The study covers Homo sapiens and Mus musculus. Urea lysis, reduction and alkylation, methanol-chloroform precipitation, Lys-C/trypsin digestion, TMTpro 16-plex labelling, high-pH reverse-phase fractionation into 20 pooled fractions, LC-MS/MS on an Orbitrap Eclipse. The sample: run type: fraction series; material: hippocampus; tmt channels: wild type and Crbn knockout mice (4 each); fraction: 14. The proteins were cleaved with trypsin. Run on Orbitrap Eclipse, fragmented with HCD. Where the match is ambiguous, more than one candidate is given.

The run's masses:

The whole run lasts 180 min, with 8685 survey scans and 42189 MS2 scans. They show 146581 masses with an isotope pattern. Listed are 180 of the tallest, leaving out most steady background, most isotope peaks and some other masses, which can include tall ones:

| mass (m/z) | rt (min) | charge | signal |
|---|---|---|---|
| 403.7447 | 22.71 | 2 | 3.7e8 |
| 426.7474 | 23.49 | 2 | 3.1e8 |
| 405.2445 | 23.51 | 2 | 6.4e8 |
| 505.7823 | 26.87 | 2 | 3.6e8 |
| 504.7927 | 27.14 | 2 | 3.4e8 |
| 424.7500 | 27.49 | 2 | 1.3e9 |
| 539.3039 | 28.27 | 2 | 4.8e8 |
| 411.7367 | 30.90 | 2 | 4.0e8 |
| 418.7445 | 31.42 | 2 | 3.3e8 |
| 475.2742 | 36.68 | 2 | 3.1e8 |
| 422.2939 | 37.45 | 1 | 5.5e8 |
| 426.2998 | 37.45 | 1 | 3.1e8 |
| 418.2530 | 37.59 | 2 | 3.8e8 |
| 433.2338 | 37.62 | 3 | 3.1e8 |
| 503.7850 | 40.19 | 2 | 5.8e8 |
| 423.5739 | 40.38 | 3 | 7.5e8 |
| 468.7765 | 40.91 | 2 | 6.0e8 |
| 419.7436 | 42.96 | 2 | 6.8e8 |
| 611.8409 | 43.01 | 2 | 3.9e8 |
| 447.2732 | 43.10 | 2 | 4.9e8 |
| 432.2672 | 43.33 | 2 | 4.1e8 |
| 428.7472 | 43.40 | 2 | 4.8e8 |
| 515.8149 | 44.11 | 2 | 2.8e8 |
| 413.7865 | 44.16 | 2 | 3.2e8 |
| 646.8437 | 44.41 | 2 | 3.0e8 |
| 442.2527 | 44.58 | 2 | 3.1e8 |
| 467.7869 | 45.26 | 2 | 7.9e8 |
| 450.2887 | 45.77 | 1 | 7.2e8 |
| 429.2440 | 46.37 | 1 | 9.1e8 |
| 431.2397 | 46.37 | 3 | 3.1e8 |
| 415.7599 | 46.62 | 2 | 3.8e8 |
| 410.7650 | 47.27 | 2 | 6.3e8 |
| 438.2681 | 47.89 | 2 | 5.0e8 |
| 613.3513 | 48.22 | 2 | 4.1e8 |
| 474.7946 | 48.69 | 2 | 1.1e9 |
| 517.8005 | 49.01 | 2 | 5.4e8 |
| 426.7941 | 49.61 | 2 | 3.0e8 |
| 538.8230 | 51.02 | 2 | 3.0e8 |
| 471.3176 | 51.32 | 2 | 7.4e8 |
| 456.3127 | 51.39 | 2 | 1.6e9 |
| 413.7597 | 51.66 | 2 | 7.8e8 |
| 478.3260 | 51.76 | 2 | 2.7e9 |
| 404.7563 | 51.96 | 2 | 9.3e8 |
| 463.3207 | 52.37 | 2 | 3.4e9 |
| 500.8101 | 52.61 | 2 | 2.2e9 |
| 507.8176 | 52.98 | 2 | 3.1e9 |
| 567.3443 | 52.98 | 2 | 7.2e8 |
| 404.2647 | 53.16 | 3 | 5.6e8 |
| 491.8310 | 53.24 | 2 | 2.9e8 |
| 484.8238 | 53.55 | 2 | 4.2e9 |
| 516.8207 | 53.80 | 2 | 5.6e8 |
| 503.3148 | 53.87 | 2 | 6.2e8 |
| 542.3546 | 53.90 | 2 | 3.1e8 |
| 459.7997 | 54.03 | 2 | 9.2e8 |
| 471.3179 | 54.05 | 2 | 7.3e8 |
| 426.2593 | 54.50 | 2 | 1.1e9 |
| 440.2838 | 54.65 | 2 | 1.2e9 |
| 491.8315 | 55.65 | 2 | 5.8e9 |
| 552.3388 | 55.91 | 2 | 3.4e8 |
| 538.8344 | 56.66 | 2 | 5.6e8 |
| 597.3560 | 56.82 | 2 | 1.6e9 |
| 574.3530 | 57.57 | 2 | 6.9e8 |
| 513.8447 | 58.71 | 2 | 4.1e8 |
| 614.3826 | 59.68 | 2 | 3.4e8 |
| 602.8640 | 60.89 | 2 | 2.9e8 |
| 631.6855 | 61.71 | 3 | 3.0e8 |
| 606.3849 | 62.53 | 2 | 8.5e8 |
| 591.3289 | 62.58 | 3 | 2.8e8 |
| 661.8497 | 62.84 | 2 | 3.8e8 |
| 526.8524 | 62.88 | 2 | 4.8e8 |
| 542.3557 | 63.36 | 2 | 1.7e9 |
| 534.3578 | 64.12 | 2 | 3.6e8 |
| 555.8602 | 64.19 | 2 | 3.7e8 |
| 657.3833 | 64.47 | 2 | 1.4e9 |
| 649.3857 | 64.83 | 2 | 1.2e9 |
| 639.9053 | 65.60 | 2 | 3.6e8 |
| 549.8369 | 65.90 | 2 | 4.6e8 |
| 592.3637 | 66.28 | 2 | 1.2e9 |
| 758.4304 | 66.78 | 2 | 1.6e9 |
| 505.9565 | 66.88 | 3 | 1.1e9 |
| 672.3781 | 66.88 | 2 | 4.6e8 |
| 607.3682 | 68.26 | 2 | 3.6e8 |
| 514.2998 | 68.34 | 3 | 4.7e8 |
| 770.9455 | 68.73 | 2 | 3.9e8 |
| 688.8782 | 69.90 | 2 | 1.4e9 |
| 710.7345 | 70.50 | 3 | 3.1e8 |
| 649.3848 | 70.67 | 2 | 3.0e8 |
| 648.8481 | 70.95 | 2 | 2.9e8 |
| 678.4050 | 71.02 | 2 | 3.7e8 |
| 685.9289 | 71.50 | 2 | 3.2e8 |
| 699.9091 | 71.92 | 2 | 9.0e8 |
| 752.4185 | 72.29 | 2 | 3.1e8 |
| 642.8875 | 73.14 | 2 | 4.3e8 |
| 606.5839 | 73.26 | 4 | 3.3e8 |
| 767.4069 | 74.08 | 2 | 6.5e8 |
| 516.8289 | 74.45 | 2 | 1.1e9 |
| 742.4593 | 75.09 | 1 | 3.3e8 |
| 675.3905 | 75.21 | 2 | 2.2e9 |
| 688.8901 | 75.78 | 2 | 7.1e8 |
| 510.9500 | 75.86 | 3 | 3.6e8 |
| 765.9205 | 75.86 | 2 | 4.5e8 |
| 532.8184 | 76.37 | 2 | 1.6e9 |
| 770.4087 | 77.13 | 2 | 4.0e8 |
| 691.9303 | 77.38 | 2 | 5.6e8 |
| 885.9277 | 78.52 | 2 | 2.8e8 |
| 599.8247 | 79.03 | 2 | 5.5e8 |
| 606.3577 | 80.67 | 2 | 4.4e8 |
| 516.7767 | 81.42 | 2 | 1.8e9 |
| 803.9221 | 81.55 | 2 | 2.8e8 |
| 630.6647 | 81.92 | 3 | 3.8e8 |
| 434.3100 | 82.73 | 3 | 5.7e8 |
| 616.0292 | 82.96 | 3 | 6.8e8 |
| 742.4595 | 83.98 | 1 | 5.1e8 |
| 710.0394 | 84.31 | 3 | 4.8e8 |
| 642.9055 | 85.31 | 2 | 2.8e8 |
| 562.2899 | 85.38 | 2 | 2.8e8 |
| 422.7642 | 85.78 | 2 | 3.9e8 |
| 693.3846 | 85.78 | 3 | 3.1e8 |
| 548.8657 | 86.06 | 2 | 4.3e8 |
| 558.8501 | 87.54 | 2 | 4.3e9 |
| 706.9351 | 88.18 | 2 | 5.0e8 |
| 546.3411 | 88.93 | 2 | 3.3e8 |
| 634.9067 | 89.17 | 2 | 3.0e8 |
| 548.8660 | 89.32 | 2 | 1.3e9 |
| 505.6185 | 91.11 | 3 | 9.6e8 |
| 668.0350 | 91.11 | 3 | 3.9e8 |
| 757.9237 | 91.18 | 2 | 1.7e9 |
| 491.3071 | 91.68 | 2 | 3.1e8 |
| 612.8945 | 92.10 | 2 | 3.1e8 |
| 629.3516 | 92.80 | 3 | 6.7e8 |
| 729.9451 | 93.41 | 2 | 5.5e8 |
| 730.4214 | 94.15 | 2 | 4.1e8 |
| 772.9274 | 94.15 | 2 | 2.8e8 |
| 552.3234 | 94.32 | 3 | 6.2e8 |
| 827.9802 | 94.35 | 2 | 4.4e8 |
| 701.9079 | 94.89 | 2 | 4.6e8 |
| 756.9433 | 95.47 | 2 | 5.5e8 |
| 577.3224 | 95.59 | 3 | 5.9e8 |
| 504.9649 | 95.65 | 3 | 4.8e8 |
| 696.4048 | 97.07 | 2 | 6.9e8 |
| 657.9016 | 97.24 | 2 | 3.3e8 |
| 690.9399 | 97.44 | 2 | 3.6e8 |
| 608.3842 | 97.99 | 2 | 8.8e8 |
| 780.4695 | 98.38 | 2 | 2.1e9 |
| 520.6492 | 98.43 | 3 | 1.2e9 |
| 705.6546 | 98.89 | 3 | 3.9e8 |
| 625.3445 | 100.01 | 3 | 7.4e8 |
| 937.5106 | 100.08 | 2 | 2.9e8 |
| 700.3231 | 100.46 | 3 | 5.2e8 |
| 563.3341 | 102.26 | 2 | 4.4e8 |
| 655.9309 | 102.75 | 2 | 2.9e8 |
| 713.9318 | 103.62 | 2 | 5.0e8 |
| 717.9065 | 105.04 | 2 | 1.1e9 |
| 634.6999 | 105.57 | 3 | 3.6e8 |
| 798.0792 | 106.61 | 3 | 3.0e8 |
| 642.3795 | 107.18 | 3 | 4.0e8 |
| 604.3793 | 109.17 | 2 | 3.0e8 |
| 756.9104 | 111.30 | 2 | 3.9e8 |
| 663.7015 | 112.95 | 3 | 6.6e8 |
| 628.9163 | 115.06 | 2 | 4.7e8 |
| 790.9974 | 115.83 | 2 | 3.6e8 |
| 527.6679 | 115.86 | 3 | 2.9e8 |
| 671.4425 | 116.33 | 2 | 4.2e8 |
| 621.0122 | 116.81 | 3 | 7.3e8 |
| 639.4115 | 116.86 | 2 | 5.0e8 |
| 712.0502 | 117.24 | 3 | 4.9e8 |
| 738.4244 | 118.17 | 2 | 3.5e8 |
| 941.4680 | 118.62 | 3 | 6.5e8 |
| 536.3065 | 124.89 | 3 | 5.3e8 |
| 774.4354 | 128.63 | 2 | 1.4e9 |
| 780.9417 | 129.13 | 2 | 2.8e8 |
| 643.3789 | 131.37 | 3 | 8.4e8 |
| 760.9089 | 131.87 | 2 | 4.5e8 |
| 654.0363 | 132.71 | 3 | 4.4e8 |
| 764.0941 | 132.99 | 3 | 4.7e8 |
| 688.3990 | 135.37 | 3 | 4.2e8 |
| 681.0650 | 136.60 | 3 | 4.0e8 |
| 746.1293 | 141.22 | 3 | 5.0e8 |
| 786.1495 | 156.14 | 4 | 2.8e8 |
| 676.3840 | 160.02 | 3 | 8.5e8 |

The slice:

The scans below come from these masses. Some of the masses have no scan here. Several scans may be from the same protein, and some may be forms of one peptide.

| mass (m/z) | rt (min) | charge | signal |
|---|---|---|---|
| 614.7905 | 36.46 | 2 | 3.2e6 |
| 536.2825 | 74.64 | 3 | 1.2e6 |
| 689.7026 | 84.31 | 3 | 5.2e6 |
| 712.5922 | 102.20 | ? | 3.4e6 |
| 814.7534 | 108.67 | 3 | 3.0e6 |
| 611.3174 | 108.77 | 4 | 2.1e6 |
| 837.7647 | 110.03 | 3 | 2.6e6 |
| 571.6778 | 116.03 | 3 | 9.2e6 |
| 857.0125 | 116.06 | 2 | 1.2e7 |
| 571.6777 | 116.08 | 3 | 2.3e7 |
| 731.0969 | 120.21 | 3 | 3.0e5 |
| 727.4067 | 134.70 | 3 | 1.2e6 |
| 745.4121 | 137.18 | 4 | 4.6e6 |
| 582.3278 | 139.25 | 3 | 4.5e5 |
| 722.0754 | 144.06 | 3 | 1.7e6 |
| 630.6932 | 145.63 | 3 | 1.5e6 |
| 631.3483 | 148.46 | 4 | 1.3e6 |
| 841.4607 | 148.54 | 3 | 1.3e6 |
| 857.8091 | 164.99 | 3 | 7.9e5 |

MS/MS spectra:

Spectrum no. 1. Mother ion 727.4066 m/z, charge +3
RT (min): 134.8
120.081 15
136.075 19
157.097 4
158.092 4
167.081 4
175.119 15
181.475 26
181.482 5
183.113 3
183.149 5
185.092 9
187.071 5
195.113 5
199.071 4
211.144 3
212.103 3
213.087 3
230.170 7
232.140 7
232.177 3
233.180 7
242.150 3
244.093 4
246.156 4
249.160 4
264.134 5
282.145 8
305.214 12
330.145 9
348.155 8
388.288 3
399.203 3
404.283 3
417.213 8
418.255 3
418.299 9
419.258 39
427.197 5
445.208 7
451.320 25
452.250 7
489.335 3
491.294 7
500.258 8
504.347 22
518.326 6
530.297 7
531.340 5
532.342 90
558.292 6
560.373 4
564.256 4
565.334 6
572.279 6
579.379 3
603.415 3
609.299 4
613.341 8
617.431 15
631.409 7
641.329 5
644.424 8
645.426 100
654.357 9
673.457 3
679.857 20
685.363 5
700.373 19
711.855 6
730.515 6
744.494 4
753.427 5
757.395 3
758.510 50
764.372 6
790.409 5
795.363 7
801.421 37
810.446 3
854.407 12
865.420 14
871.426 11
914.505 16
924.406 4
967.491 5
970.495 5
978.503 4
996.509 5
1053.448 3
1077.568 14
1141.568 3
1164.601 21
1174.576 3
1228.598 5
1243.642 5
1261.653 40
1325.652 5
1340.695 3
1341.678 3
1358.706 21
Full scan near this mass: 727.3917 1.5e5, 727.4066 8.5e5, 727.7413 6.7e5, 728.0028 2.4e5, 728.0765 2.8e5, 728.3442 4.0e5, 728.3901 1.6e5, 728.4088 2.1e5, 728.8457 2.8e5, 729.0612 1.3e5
Match: (tmtpro)-NLIIPPSYLTSINQM(ox)R [near certain, 99%]
Source protein: Diacylglycerol kinase epsilon (Dgke, Q9R1C6)
Ions assigned: 136.08 immonium Y, 158.09 y(1)-NH3, 175.12 y(1), 264.13 int PPS-H2O, 282.15 int PPS, 305.21 whole tag, 330.15 int PSY-H2O, 348.16 int PSY, 419.26 b(1), 445.21 int PPSY, 500.26 y(4)-CH4SO, 504.35 a(2), 532.34 b(2), 558.29 int PPSYL, 564.26 y(4), 613.34 y(5)-CH4SO, 617.43 a(3), 645.43 b(3), 679.86 y(12)-CH4SO^2+, 700.37 y(6)-CH4SO, 711.86 y(12)^2+, 730.52 a(4), 758.51 b(4), 764.37 y(6), 801.42 y(7)-CH4SO, 865.42 y(7), 914.51 y(8)-CH4SO, 978.50 y(8), 1077.57 y(9)-CH4SO, 1141.57 y(9), 1164.60 y(10)-CH4SO, 1228.60 y(10), 1261.65 y(11)-CH4SO, 1325.65 y(11), 1358.71 y(12)-CH4SO

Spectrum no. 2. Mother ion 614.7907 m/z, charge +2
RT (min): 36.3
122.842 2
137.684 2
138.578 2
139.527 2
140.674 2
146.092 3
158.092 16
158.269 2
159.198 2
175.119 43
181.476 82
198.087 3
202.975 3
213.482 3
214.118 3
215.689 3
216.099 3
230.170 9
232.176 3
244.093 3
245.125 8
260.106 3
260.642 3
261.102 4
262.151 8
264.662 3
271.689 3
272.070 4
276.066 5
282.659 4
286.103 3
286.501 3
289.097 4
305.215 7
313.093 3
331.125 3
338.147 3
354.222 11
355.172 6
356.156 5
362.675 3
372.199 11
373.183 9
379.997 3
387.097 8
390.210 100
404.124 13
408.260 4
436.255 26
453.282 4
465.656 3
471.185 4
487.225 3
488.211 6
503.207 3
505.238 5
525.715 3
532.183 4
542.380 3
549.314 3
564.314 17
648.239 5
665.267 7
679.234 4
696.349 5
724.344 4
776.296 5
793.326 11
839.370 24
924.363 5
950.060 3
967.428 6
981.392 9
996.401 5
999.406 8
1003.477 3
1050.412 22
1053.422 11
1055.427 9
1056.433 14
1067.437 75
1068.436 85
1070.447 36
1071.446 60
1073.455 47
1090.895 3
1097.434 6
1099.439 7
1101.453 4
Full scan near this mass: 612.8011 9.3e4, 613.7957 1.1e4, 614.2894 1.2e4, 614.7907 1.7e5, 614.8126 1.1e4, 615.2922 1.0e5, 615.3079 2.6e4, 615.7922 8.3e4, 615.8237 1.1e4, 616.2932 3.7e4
Match: (tmtpro)-MQC(cam)DQSR [near certain, 99%]
Source protein: Testican-2 (Spock2, Q9ER58)
Ions assigned: 158.09 y(1)-NH3, 175.12 y(1), 245.13 y(2)-NH3, 262.15 y(2), 305.22 whole tag, 331.13 int DQS, 372.20 y(3)-H2O, 373.18 y(3)-NH3, 390.21 y(3), 404.12 int QC(cam)D, 408.26 a(1), 436.26 b(1), 487.23 y(4)-H2O, 488.21 y(4)-NH3, 505.24 y(4), 532.18 int QC(cam)DQ, 564.31 b(2), 648.24 y(5)-NH3, 665.27 y(5), 696.35 a(3), 724.34 b(3), 776.30 y(6)-NH3, 793.33 y(6), 839.37 b(4), 967.43 b(5)

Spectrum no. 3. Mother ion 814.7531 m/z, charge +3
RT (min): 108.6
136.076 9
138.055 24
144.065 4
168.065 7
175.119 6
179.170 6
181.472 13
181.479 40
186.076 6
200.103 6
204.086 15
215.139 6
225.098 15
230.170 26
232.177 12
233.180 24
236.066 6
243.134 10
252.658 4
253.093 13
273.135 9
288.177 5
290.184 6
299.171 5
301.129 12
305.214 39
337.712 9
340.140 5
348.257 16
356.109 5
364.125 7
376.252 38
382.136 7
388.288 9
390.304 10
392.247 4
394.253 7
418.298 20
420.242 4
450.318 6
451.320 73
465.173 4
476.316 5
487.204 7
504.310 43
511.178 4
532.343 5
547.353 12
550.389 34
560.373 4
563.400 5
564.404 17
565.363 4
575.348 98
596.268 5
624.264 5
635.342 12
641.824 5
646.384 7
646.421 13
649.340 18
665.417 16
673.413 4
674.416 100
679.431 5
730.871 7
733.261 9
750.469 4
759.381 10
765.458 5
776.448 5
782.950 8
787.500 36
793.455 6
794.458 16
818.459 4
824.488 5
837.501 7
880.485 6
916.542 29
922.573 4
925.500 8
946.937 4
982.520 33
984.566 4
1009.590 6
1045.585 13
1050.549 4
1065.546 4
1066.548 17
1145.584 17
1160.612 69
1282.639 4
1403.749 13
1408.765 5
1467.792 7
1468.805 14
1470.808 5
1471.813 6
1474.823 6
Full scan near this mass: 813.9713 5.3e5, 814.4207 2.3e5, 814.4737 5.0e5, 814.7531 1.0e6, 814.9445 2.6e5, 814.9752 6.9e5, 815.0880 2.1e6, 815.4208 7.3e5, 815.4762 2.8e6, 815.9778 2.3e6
Match: (tmtpro)-AQAVLEEDHYGMEDVK(tmtpro) [near certain, 99%]
Source protein: Lon protease homolog, mitochondrial (Lonp1, Q8CGK3)
Ions assigned: 136.08 immonium Y, 200.10 int QA, 215.14 int LE-CO, 225.10 int DH-CO, 243.13 int LE, 253.09 int DH, 273.14 int HY-CO, 299.17 int QAV, 301.13 int HY, 305.21 whole tag, 348.26 a(1), 364.13 int EDH-H2O, 376.25 b(1), 382.14 int EDH, 451.32 y(1), 476.32 a(2), 487.20 int LEED, 504.31 b(2), 511.18 int EEDH, 547.35 a(3), 550.39 y(2), 575.35 b(3), 641.82 y(8)^2+, 646.42 a(4), 649.34 b(9)^2+, 665.42 y(3), 674.42 b(4), 730.87 b(10)^2+, 759.38 b(11)^2+, 776.45 y(4)-H2O, 787.50 b(5), 794.46 y(4), 916.54 b(6), 925.50 y(5), 946.94 b(14)^2+, 982.52 y(6), 1045.59 b(7), 1145.58 y(7), 1160.61 b(8), 1282.64 y(8)
Likely interfering peptide: (tmtpro)-INNFSADIK(tmtpro) [z=2] - 532.34 b(2), 564.40 y(2), 646.38 b(3), 679.43 y(3), 750.47 y(4), 793.46 b(4), 837.50 y(5), 880.49 b(5), 984.57 y(6), 1066.55 b(7)

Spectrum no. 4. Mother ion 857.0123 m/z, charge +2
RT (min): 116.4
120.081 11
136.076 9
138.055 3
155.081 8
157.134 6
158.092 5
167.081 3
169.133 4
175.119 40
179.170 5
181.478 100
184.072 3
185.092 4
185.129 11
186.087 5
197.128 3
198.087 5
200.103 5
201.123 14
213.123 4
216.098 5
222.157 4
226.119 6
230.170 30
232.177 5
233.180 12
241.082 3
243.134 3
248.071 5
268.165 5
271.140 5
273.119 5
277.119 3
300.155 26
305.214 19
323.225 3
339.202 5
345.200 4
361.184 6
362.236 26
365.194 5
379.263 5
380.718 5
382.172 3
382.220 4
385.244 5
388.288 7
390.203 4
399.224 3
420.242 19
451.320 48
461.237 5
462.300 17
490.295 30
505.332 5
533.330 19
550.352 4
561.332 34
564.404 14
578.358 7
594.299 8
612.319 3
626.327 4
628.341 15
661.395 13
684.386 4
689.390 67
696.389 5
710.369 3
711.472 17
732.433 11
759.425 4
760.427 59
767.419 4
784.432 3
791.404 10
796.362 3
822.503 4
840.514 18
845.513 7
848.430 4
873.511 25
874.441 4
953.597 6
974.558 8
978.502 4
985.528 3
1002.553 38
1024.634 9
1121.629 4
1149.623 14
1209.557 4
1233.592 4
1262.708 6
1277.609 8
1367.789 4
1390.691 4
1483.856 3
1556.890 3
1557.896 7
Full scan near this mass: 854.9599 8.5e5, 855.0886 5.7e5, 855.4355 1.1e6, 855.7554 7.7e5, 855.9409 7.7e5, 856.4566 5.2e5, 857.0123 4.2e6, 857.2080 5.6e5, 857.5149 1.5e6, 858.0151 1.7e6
Match: (tmtpro)-GQAQAIEFLK(tmtpro) [near certain, 99%]
Source protein: CAP-Gly domain-containing linker protein 2 (Clip2, Q9Z0H8)
Ions assigned: 120.08 immonium F, 157.13 int AI-CO, 185.13 int AI, 200.10 int QA, 243.13 int IE, 271.14 int AQA, 277.12 int EF, 305.21 whole tag, 362.24 b(1), 390.20 int IEF, 451.32 y(1), 461.24 int AIEF, 462.30 a(2), 490.30 b(2), 561.33 b(3), 564.40 y(2), 661.40 a(4), 689.39 b(4), 711.47 y(3), 732.43 a(5), 760.43 b(5), 822.50 y(4)-H2O, 840.51 y(4), 845.51 a(6), 873.51 b(6), 953.60 y(5), 974.56 a(7), 985.53 b(7)-NH3, 1002.55 b(7), 1024.63 y(6), 1121.63 a(8), 1149.62 b(8), 1262.71 b(9)

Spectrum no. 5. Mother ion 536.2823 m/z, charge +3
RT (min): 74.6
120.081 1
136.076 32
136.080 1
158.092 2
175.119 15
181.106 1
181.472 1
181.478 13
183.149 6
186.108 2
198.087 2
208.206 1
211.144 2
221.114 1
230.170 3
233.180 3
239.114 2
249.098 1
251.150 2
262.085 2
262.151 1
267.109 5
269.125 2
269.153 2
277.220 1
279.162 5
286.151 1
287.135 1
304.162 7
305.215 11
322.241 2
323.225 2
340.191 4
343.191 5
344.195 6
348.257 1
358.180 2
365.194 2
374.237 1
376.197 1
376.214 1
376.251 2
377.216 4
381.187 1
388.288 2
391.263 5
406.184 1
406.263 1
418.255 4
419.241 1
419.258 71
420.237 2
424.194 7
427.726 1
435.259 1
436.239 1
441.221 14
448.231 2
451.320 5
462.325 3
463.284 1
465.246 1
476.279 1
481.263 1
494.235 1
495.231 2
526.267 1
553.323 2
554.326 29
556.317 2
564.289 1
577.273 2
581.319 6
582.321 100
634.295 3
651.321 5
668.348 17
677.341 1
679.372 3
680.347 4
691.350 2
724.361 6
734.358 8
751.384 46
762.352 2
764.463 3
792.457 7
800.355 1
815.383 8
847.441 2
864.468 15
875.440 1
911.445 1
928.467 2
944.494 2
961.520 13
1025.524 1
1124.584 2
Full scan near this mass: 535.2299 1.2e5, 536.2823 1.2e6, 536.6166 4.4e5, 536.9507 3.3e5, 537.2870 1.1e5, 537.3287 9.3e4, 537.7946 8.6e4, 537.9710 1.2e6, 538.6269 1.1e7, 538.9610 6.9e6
Match: (tmtpro)-NYPIM(ox)NLHER [near certain, 99%]
Source protein: Ethanolamine-phosphate cytidylyltransferase (Pcyt2, Q922E4)
Ions assigned: 136.08 immonium Y, 158.09 y(1)-NH3, 175.12 y(1), 183.15 int PI-CO, 211.14 int PI, 221.11 y(3)^2+, 239.11 int HE-CO, 249.10 int HE-H2O, 251.15 int LH, 262.09 int M(ox)N, 267.11 int HE, 286.15 y(2)-H2O, 287.14 y(2)-NH3, 304.16 y(2), 305.22 whole tag, 358.18 int PIM(ox), 365.19 int NLH, 391.26 a(1), 419.26 b(1), 424.19 y(3)-NH3, 441.22 y(3), 494.24 int NLHE, 554.33 a(2), 582.32 b(2), 651.32 y(5)-NH3, 668.35 y(5), 679.37 b(3), 751.38 y(6)-CH4SO, 764.46 a(4), 792.46 b(4), 815.38 y(6), 864.47 y(7)-CH4SO, 911.45 y(7)-NH3, 928.47 y(7), 961.52 y(8)-CH4SO, 1025.52 y(8), 1124.58 y(9)-CH4SO

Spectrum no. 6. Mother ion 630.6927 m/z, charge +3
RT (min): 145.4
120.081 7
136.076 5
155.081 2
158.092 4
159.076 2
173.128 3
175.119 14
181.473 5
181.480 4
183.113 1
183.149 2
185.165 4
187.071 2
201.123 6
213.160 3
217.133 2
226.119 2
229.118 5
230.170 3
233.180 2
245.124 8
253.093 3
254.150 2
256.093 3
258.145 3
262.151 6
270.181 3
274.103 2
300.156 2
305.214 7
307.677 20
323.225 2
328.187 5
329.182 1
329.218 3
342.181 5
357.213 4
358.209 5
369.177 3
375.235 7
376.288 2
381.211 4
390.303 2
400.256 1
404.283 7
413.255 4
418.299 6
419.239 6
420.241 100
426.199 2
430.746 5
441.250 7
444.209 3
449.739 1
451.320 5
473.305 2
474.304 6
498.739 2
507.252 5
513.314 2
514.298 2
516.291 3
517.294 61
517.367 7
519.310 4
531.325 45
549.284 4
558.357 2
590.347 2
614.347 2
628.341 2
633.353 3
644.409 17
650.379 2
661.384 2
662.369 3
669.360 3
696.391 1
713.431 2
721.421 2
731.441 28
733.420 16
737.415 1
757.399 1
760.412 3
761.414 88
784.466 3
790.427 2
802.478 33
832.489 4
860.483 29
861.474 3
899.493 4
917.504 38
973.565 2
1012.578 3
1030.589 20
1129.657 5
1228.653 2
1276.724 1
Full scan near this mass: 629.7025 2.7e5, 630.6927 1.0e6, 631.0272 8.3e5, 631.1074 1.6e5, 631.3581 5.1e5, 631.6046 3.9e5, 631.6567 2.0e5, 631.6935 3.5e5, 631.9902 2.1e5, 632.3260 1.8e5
Match: (tmtpro)-DPPFVLDASLGVISR [near certain, 99%]
Source protein: Phosphatidylinositol-3,5-bisphosphate 3-phosphatase MTMR2 (Mtmr2, Q9Z2D1)
Ions assigned: 120.08 immonium F, 158.09 y(1)-NH3, 159.08 int AS, 173.13 int SL-CO, 175.12 y(1), 183.11 int SL-H2O, 185.17 int VL-CO, 187.07 int DA, 201.12 int SL, 213.16 int VL, 229.12 int LD, 245.12 y(2)-NH3, 256.09 int DAS-H2O, 258.15 int SLG, 262.15 y(2), 270.18 int LGV, 274.10 int DAS, 300.16 int LDA, 305.21 whole tag, 328.19 int VLD, 329.18 int ASLG, 342.18 int PPF, 357.21 int SLGV, 358.21 y(3)-NH3, 375.24 y(3), 420.24 b(1), 441.25 int PPFV, 474.30 y(4), 513.31 y(5)-H2O, 514.30 y(5)-NH3, 517.29 b(2), 531.33 y(5), 614.35 b(3), 644.41 y(6), 669.36 int PPFVLD, 713.43 y(7)-H2O, 731.44 y(7), 733.42 a(4), 761.41 b(4), 784.47 y(8)-H2O, 802.48 y(8), 832.49 a(5), 860.48 b(5), 899.49 y(9)-H2O, 917.50 y(9), 973.57 b(6), 1012.58 y(10)-H2O, 1030.59 y(10), 1129.66 y(11), 1228.65 b(9)-H2O, 1276.72 y(12)

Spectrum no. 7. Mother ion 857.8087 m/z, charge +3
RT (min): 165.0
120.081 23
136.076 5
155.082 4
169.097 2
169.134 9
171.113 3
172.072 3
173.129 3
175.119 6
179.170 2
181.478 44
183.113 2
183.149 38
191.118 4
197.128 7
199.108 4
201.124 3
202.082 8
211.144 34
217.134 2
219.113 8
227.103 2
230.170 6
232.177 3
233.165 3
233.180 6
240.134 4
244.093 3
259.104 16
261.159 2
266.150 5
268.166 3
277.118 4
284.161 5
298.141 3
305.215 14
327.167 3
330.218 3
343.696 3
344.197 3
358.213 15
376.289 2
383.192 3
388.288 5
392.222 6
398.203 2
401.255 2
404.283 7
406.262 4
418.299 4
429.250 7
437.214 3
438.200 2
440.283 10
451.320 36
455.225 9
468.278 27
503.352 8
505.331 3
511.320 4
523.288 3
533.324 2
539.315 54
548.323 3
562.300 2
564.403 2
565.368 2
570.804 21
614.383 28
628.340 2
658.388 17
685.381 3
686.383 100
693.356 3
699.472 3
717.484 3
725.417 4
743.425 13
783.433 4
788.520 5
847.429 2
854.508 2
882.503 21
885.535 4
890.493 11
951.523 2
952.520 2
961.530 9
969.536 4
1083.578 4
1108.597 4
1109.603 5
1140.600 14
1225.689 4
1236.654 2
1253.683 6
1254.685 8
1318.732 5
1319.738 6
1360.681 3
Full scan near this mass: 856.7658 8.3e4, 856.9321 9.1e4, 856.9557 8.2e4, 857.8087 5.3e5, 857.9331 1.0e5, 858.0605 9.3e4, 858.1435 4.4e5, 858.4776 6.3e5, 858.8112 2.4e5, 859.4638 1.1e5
Match: (tmtpro)-YAFPVSNGLPLFAFEYK(tmtpro) [near certain, 99%]
Source protein: Phosphatidylinositol-3,5-bisphosphate 3-phosphatase MTMR2 (Mtmr2, Q9Z2D1)
Ions assigned: 120.08 immonium F, 136.08 immonium Y, 169.13 int PV-CO, 171.11 int GL, 172.07 int NG, 183.15 int LP-CO, 191.12 int AF-CO, 197.13 int PV, 202.08 int SN, 211.14 int LP, 219.11 int AF, 233.17 int LF-CO, 259.10 int SNG, 261.16 int LF, 266.15 int PVS-H2O, 268.17 int GLP, 277.12 int FE, 284.16 int PVS, 305.22 whole tag, 344.20 int FPV, 358.21 int PLF, 398.20 int PVSN, 429.25 int PLFA, 440.28 a(1), 451.32 y(1), 455.23 int PVSNG, 468.28 b(1), 511.32 a(2), 539.32 b(2), 614.38 y(2), 658.39 a(3), 686.38 b(3), 725.42 y(3)-H2O, 743.43 y(3), 783.43 b(4), 854.51 a(5), 882.50 b(5), 890.49 y(4), 951.52 b(6)-H2O, 952.52 b(6)-H2O isotope, 961.53 y(5), 969.54 b(6), 1083.58 b(7), 1108.60 y(6), 1109.60 y(6) isotope, 1140.60 b(8), 1225.69 a(9), 1236.65 b(9)-NH3, 1253.68 b(9), 1254.69 b(9) isotope, 1318.73 y(8), 1319.74 y(8) isotope

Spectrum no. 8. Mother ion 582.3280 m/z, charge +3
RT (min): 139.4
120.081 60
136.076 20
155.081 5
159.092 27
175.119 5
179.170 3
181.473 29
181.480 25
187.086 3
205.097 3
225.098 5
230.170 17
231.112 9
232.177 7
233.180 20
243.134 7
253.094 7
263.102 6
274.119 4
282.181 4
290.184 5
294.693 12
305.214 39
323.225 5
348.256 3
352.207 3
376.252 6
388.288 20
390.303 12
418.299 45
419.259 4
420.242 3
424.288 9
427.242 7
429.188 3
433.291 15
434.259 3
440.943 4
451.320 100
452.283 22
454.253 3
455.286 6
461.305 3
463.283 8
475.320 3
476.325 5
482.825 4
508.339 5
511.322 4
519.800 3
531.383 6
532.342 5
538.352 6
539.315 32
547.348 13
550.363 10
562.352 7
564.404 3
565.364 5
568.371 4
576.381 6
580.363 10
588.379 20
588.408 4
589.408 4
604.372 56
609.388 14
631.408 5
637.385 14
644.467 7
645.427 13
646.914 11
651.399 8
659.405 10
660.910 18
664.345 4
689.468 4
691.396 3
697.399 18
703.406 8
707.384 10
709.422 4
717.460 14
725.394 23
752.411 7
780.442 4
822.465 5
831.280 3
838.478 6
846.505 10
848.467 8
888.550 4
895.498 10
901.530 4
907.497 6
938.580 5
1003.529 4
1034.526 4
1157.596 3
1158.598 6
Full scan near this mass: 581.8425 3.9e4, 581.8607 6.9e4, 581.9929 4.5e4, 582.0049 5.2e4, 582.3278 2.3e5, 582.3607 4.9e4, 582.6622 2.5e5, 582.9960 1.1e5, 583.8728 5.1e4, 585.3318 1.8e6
Match: (tmtpro)-FSWLGFDHK(tmtpro) [near certain, 99%]
Source protein: Large neutral amino acids transporter small subunit 4 (Slc43a2, Q8CGA3)
Ions assigned: 120.08 immonium F, 159.09 immonium W, 294.69 y(2)^2+, 305.21 whole tag, 352.21 y(3)^2+, 424.29 a(1), 451.32 y(1), 452.28 b(1), 454.25 y(5)^2+, 511.32 a(2), 539.32 b(2), 588.38 y(2), 697.40 a(3), 703.41 y(3), 707.38 b(3)-H2O, 725.39 b(3), 838.48 b(4), 895.50 b(5), 907.50 y(5), 1157.60 b(7)

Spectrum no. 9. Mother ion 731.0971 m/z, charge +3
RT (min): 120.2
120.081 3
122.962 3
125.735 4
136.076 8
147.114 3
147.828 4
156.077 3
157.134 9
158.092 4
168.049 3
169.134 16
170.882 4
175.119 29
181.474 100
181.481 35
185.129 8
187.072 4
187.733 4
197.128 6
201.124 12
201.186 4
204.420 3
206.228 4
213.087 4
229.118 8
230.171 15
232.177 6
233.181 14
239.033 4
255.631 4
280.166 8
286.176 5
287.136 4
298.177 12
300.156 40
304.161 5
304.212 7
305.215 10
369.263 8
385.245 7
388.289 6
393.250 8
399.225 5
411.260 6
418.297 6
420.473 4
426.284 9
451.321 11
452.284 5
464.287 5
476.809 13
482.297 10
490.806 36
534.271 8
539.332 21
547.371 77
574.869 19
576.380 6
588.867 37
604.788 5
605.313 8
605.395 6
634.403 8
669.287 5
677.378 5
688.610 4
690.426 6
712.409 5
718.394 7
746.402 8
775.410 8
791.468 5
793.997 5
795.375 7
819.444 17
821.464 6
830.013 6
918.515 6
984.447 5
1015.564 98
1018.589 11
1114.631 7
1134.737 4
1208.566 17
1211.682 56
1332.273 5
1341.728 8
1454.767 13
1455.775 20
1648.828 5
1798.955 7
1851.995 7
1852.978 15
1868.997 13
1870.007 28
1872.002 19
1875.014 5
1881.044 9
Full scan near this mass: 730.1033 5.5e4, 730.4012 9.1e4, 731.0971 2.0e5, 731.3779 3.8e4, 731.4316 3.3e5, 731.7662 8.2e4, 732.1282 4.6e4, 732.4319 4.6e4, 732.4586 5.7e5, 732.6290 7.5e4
Match: (tmtpro)-K(tmtpro)NEPVPVTLAMVER [near certain, 99%]
Source protein: Nucleolar complex protein 2 homolog (Noc2l, Q9WV70)
Ions assigned: 158.09 y(1)-NH3, 175.12 y(1), 280.17 int PVT-H2O, 286.18 int TLA, 287.14 y(2)-NH3, 298.18 int PVT, 304.16 y(2), 305.22 whole tag, 369.26 b(1)^2+, 385.25 int VTLA, 393.25 int PVPV, 411.26 int PVTL, 426.28 b(2)^2+, 482.30 b(3)-NH3^2+, 490.81 b(3)^2+, 534.27 y(4), 539.33 b(4)^2+, 588.87 b(5)^2+, 605.31 y(5), 718.39 y(6), 794.00 b(9)^2+, 819.44 y(7), 918.52 y(8), 1015.56 y(9), 1114.63 y(10), 1211.68 y(11), 1454.77 y(13), 1455.78 y(13) isotope

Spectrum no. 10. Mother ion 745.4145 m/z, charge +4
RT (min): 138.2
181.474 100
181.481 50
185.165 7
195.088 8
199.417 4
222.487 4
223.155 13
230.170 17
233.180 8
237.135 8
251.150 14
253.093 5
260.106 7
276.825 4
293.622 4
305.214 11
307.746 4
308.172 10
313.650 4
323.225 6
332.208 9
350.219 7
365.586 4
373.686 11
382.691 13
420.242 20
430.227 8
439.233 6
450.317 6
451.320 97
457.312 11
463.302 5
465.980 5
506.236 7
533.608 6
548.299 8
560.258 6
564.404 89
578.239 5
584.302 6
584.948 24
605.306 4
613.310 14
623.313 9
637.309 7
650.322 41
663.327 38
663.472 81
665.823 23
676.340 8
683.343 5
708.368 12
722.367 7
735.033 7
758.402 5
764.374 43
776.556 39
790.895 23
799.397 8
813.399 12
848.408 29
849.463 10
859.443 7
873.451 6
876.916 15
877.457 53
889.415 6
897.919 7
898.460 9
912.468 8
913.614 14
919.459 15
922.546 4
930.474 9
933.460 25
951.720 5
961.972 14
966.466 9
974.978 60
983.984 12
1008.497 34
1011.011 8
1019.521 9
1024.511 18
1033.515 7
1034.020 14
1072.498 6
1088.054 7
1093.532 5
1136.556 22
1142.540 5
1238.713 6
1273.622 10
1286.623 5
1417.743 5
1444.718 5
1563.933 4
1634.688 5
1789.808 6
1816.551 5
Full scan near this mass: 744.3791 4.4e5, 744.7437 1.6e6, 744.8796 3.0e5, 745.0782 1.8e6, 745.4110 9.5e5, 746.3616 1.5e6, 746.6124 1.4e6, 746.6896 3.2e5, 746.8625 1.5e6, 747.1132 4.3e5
Match: (tmtpro)-DQDTLMQHGIHDGLTVHLVIK(tmtpro) [near certain, 99%]
Source protein: Ubiquilin-2 (Ubqln2, Q9QZM0)
Ions assigned: 195.09 int HG, 223.16 int IH-CO, 237.14 int VH, 251.15 int IH, 253.09 int HD, 260.11 int MQ, 305.21 whole tag, 308.17 int HGI, 350.22 int VHL, 420.24 b(1), 451.32 y(1), 457.31 y(5)^2+, 463.30 int HLVI, 548.30 b(2), 564.40 y(2), 584.95 b(13)^3+, 637.31 b(8)^2+, 663.33 b(3), 663.47 y(3), 665.82 b(9)^2+, 722.37 b(10)^2+, 735.03 b(17)^3+, 764.37 b(4), 776.56 y(4), 790.90 b(11)^2+, 848.41 b(12)^2+, 849.46 a(5), 859.44 b(5)-H2O, 876.92 b(13)^2+, 877.46 b(5), 913.61 y(5), 933.46 b(14)^2+, 974.98 b(15)-H2O^2+, 983.98 b(15)^2+, 1008.50 b(6), 1024.51 b(16)-H2O^2+, 1033.52 b(16)^2+, 1034.02 b(16)^2+ isotope, 1093.53 b(17)-NH3^2+, 1136.56 b(7), 1273.62 b(8)

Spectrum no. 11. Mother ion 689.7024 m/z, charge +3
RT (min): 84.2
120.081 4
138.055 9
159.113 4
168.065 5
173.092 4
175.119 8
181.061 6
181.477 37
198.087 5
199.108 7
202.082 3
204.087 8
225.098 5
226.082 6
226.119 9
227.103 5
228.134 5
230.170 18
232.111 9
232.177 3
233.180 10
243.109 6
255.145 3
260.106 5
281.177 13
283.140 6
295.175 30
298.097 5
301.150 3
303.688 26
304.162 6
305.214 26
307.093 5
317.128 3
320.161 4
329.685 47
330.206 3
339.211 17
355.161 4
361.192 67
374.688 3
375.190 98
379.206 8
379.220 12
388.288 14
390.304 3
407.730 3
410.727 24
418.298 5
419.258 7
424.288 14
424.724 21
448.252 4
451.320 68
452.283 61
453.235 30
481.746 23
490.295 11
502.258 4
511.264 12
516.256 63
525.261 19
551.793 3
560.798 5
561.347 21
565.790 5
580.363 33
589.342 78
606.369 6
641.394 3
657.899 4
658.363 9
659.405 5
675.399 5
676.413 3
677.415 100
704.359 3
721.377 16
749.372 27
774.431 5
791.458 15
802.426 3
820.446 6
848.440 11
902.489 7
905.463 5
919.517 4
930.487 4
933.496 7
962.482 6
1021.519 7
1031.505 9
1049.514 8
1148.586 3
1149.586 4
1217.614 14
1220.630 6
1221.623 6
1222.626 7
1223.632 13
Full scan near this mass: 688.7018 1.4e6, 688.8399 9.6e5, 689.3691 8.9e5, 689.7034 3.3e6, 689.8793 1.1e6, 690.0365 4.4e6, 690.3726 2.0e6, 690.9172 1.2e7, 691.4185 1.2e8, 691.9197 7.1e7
Match: (tmtpro)-FHC(cam)VGGSVQNPEK(tmtpro) [near certain, 99%]
Source protein: Neuroendocrine convertase 2 (Pcsk2, P21661)
Ions assigned: 120.08 immonium F, 199.11 int PE-CO, 202.08 int GGS, 227.10 int PE, 228.13 int VQ, 232.11 int C(cam)V-CO, 243.11 int QN, 260.11 int C(cam)V, 295.18 b(2)^2+, 298.10 int HC(cam), 301.15 int VGGS, 305.21 whole tag, 317.13 int C(cam)VG, 330.21 y(3)-H2O^2+, 339.21 y(3)^2+, 375.19 b(3)^2+, 424.29 a(1), 424.72 b(4)^2+, 451.32 y(1), 452.28 b(1), 453.24 b(5)^2+, 481.75 b(6)^2+, 516.26 b(7)-H2O^2+, 525.26 b(7)^2+, 561.35 a(2), 565.79 b(8)-H2O^2+, 580.36 y(2), 589.34 b(2), 659.41 y(3)-H2O, 677.42 y(3), 721.38 a(3), 749.37 b(3), 774.43 y(4)-NH3, 791.46 y(4), 820.45 a(4), 848.44 b(4), 902.49 y(5)-NH3, 905.46 b(5), 919.52 y(5), 962.48 b(6), 1021.52 a(7), 1031.51 b(7)-H2O, 1049.51 b(7), 1148.59 b(8), 1149.59 b(8) isotope

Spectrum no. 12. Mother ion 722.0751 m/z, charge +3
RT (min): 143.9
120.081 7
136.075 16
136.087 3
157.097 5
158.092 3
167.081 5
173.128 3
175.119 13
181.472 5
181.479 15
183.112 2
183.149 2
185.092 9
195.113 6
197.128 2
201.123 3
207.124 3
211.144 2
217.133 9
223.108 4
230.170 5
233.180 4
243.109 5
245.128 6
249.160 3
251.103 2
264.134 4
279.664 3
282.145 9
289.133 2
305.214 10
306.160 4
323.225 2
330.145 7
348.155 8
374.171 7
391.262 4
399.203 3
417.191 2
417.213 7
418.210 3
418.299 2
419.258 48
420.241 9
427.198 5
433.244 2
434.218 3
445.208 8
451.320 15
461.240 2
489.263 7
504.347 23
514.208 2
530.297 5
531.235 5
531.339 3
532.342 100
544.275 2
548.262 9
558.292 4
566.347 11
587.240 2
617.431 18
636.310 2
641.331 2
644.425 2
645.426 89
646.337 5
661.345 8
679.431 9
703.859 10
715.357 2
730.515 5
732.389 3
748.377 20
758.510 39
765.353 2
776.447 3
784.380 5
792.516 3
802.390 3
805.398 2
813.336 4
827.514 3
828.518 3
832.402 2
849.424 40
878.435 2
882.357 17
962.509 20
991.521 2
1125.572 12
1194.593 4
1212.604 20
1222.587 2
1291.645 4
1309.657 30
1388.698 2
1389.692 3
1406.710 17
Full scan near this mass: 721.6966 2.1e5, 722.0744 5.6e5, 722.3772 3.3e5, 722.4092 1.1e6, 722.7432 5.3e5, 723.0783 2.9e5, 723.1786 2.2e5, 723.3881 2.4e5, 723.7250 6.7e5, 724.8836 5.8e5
Compared with scan 1, the neutral mass is about 15.99 Da lighter. Recurring here: that scan's b(1), b(2), b(3), b(4) and y(1). Moved by the same mass: that scan's y(4) to 548.26, y(6) to 748.38, y(7) to 849.42, y(8) to 962.51, y(9) to 1125.57.
Match: (tmtpro)-NLIIPPSYLTSINQMR [near certain, 99%]
Source protein: Diacylglycerol kinase epsilon (Dgke, Q9R1C6)
Ions assigned: 136.08 immonium Y, 157.10 int PS-CO, 158.09 y(1)-NH3, 167.08 int PS-H2O, 173.13 int SI-CO, 175.12 y(1), 183.11 int SI-H2O, 183.15 int IP-CO, 185.09 int PS, 195.11 int PP, 201.12 int SI, 211.14 int IP, 223.11 int SY-CO, 243.11 int NQ, 251.10 int SY, 264.13 int PPS-H2O, 282.15 int PPS, 289.13 y(2)-NH3, 305.21 whole tag, 306.16 y(2), 330.15 int PSY-H2O, 348.16 int PSY, 391.26 a(1), 417.19 y(3)-NH3, 419.26 b(1), 434.22 y(3), 445.21 int PPSY, 461.24 int PSYL, 504.35 a(2), 531.24 y(4)-NH3, 532.34 b(2), 548.26 y(4), 558.29 int PPSYL, 617.43 a(3), 645.43 b(3), 661.35 y(5), 703.86 y(12)^2+, 730.52 a(4), 748.38 y(6), 758.51 b(4), 832.40 y(7)-NH3, 849.42 y(7), 962.51 y(8), 1125.57 y(9), 1194.59 y(10)-H2O, 1212.60 y(10), 1291.65 y(11)-H2O, 1309.66 y(11), 1388.70 y(12)-H2O, 1389.69 y(12)-NH3, 1406.71 y(12)

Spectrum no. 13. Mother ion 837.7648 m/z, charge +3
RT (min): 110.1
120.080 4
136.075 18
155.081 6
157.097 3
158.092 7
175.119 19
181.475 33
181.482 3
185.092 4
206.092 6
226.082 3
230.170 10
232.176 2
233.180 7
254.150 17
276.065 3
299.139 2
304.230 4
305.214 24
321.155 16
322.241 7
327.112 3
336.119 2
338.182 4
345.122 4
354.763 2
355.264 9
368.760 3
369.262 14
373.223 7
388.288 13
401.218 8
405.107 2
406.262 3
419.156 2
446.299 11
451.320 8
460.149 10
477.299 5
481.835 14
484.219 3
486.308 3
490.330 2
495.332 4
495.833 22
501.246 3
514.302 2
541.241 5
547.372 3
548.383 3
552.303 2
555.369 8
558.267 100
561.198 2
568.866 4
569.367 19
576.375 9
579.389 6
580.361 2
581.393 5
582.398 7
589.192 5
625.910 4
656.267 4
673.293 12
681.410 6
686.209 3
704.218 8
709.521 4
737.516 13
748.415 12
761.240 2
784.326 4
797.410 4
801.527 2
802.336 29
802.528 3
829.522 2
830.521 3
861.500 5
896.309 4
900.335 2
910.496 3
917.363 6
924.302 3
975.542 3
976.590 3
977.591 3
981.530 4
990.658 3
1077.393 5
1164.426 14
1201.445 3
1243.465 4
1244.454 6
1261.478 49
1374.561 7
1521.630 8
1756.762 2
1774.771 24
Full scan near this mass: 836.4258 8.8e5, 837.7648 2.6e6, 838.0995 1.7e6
Match: (tmtpro)-K(tmtpro)PGVFIPSC(cam)DEDGYYR [near certain, 99%]
Source protein: Testican-2 (Spock2, Q9ER58)
Ions assigned: 120.08 immonium F, 136.08 immonium Y, 155.08 int PG, 157.10 int GV, 158.09 y(1)-NH3, 175.12 y(1), 185.09 int PS, 254.15 int PGV, 276.07 int C(cam)D, 305.21 whole tag, 321.16 y(2)-NH3, 327.11 int PSC(cam)-H2O, 336.12 int DGY, 338.18 y(2), 345.12 int PSC(cam), 369.26 b(1)^2+, 401.22 int PGVF, 405.11 int C(cam)DE, 446.30 b(3)^2+, 460.15 int PSC(cam)D, 484.22 y(3)-NH3, 495.83 b(4)^2+, 501.25 y(3), 514.30 int PGVFI, 541.24 y(4)-NH3, 558.27 y(4), 569.37 b(5)^2+, 589.19 int PSC(cam)DE, 625.91 b(6)^2+, 656.27 y(5)-NH3, 673.29 y(5), 704.22 int PSC(cam)DED, 709.52 a(1), 737.52 b(1), 784.33 y(6)-H2O, 802.34 y(6), 900.34 y(7)-NH3, 917.36 y(7), 990.66 b(4), 1077.39 y(8), 1164.43 y(9), 1243.47 y(10)-H2O, 1244.45 y(10)-NH3, 1261.48 y(10), 1374.56 y(11), 1521.63 y(12), 1756.76 y(15)-H2O, 1774.77 y(15)

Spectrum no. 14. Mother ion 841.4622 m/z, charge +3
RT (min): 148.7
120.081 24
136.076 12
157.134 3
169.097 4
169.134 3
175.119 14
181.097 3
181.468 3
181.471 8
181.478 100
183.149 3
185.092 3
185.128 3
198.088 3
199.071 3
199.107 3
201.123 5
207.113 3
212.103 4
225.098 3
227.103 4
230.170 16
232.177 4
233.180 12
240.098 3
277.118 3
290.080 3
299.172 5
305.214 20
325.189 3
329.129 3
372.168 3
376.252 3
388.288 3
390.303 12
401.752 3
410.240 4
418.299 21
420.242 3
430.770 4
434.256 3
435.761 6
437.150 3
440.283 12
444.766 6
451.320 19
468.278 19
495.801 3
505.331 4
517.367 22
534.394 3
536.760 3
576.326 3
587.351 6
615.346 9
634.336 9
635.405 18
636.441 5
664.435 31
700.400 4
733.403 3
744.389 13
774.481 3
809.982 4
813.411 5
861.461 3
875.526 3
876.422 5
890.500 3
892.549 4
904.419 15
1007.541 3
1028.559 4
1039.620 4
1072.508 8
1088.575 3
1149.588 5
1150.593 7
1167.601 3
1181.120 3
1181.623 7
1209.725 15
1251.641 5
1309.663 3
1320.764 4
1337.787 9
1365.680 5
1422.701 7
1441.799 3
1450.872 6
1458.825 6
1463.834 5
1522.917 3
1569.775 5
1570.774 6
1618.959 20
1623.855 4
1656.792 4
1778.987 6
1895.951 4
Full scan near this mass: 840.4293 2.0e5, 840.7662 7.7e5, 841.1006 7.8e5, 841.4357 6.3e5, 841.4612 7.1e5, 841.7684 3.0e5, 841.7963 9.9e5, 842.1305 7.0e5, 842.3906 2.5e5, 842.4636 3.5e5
Match: (tmtpro)-YFEC(cam)PALQGIFTRPSK(tmtpro) [near certain, 99%]
Source protein: CAP-Gly domain-containing linker protein 2 (Clip2, Q9Z0H8)
Ions assigned: 120.08 immonium F, 136.08 immonium Y, 299.17 int LQG, 305.21 whole tag, 329.13 int C(cam)PA, 410.24 int PALQ, 437.15 int FEC(cam), 440.28 a(1), 451.32 y(1), 468.28 b(1), 587.35 a(2), 615.35 b(2), 635.41 y(3), 744.39 b(3), 774.48 y(4)-NH3, 809.98 y(12)^2+, 875.53 y(5)-NH3, 876.42 a(4), 892.55 y(5), 904.42 b(4), 1039.62 y(6), 1072.51 b(6), 1209.73 y(8), 1320.76 y(9)-NH3, 1337.79 y(9), 1450.87 y(10), 1618.96 y(12), 1778.99 y(13)

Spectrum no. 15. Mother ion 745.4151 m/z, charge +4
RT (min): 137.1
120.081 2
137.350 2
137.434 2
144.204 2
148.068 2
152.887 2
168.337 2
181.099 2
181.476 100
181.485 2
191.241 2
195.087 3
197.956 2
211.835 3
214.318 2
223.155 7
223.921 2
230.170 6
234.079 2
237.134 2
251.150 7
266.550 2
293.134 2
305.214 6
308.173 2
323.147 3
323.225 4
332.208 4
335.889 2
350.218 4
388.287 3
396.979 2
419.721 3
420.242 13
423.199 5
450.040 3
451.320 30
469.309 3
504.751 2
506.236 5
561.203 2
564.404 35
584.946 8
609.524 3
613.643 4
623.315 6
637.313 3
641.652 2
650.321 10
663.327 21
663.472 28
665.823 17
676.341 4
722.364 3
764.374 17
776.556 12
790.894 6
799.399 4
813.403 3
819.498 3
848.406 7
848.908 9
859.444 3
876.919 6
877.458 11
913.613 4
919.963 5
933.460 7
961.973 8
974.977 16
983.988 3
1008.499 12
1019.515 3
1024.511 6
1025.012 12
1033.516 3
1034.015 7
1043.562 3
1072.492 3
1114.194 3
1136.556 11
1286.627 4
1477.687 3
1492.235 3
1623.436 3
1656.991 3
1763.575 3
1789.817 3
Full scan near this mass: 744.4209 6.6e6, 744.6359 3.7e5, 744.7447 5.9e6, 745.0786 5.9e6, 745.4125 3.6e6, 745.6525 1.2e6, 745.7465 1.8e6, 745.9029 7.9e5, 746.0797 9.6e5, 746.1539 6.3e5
The same precursor as scan 10. The peaks in common include that scan's b(14)^2+, b(15)^2+, b(16)^2+, y(1), y(2), y(3), y(4) and y(5).
Match: (tmtpro)-DQDTLMQHGIHDGLTVHLVIK(tmtpro) [near certain, 99%]
Source protein: Ubiquilin-2 (Ubqln2, Q9QZM0)
Ions assigned: 195.09 int HG, 223.16 int IH-CO, 237.13 int VH, 251.15 int IH, 305.21 y(5)^3+, 308.17 int HGI, 323.15 int QHG, 350.22 int VHL, 420.24 b(1), 423.20 int GIHD, 451.32 y(1), 564.40 y(2), 584.95 b(13)^3+, 637.31 b(8)^2+, 663.33 b(3), 663.47 y(3), 665.82 b(9)^2+, 722.36 b(10)^2+, 764.37 b(4), 776.56 y(4), 790.89 b(11)^2+, 848.41 b(12)^2+, 848.91 b(12)^2+ isotope, 859.44 b(5)-H2O, 876.92 b(13)^2+, 877.46 b(5), 913.61 y(5), 933.46 b(14)^2+, 974.98 b(15)-H2O^2+, 983.99 b(15)^2+, 1008.50 b(6), 1024.51 b(16)-H2O^2+, 1025.01 b(16)-NH3^2+, 1033.52 b(16)^2+, 1136.56 b(7)

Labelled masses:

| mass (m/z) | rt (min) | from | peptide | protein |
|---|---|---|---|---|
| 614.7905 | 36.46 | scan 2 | (tmtpro)-MQC(cam)DQSR | Spock2 |
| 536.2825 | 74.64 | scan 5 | (tmtpro)-NYPIM(ox)NLHER | Pcyt2 |
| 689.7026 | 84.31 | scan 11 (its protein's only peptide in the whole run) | (tmtpro)-FHC(cam)VGGSVQNPEK(tmtpro) | Pcsk2 (rests on one peptide) |
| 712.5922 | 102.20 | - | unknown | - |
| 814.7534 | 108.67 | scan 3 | (tmtpro)-AQAVLEEDHYGMEDVK(tmtpro) | Lonp1 |
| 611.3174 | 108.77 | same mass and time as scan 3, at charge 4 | (tmtpro)-AQAVLEEDHYGMEDVK(tmtpro) | Lonp1 |
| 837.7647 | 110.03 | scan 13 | (tmtpro)-K(tmtpro)PGVFIPSC(cam)DEDGYYR | Spock2 |
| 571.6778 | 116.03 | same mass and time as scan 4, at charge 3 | (tmtpro)-GQAQAIEFLK(tmtpro) | Clip2 |
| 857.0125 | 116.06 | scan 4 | (tmtpro)-GQAQAIEFLK(tmtpro) | Clip2 |
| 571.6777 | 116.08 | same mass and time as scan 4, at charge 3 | (tmtpro)-GQAQAIEFLK(tmtpro) | Clip2 |
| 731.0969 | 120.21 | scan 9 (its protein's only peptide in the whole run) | (tmtpro)-K(tmtpro)NEPVPVTLAMVER | Noc2l (rests on one peptide) |
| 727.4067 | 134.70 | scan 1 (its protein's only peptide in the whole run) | (tmtpro)-NLIIPPSYLTSINQM(ox)R | Dgke (rests on one peptide) |
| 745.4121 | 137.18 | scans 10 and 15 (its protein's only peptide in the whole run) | (tmtpro)-DQDTLMQHGIHDGLTVHLVIK(tmtpro) | Ubqln2 (rests on one peptide) |
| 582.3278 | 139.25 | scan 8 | (tmtpro)-FSWLGFDHK(tmtpro) | Slc43a2 |
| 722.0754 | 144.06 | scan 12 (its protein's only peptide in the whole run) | (tmtpro)-NLIIPPSYLTSINQMR | Dgke (rests on one peptide) |
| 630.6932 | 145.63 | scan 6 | (tmtpro)-DPPFVLDASLGVISR | Mtmr2 |
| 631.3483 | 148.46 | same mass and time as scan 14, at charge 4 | (tmtpro)-YFEC(cam)PALQGIFTRPSK(tmtpro) | Clip2 |
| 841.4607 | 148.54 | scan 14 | (tmtpro)-YFEC(cam)PALQGIFTRPSK(tmtpro) | Clip2 |
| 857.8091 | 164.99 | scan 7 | (tmtpro)-YAFPVSNGLPLFAFEYK(tmtpro) | Mtmr2 |

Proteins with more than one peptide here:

- Scans 2 and 13: 2 peptides of Testican-2 (Spock2, Q9ER58). These scans cover residues 328-343 and 345-351 of its 423 residues.
- Scans 4 and 14: 2 peptides of CAP-Gly domain-containing linker protein 2 (Clip2, Q9Z0H8). These scans cover residues 130-145 and 745-754 of its 1047 residues.
- Scans 6 and 7: 2 peptides of Phosphatidylinositol-3,5-bisphosphate 3-phosphatase MTMR2 (Mtmr2, Q9Z2D1). These scans cover residues 120-134 and 182-198 of its 643 residues.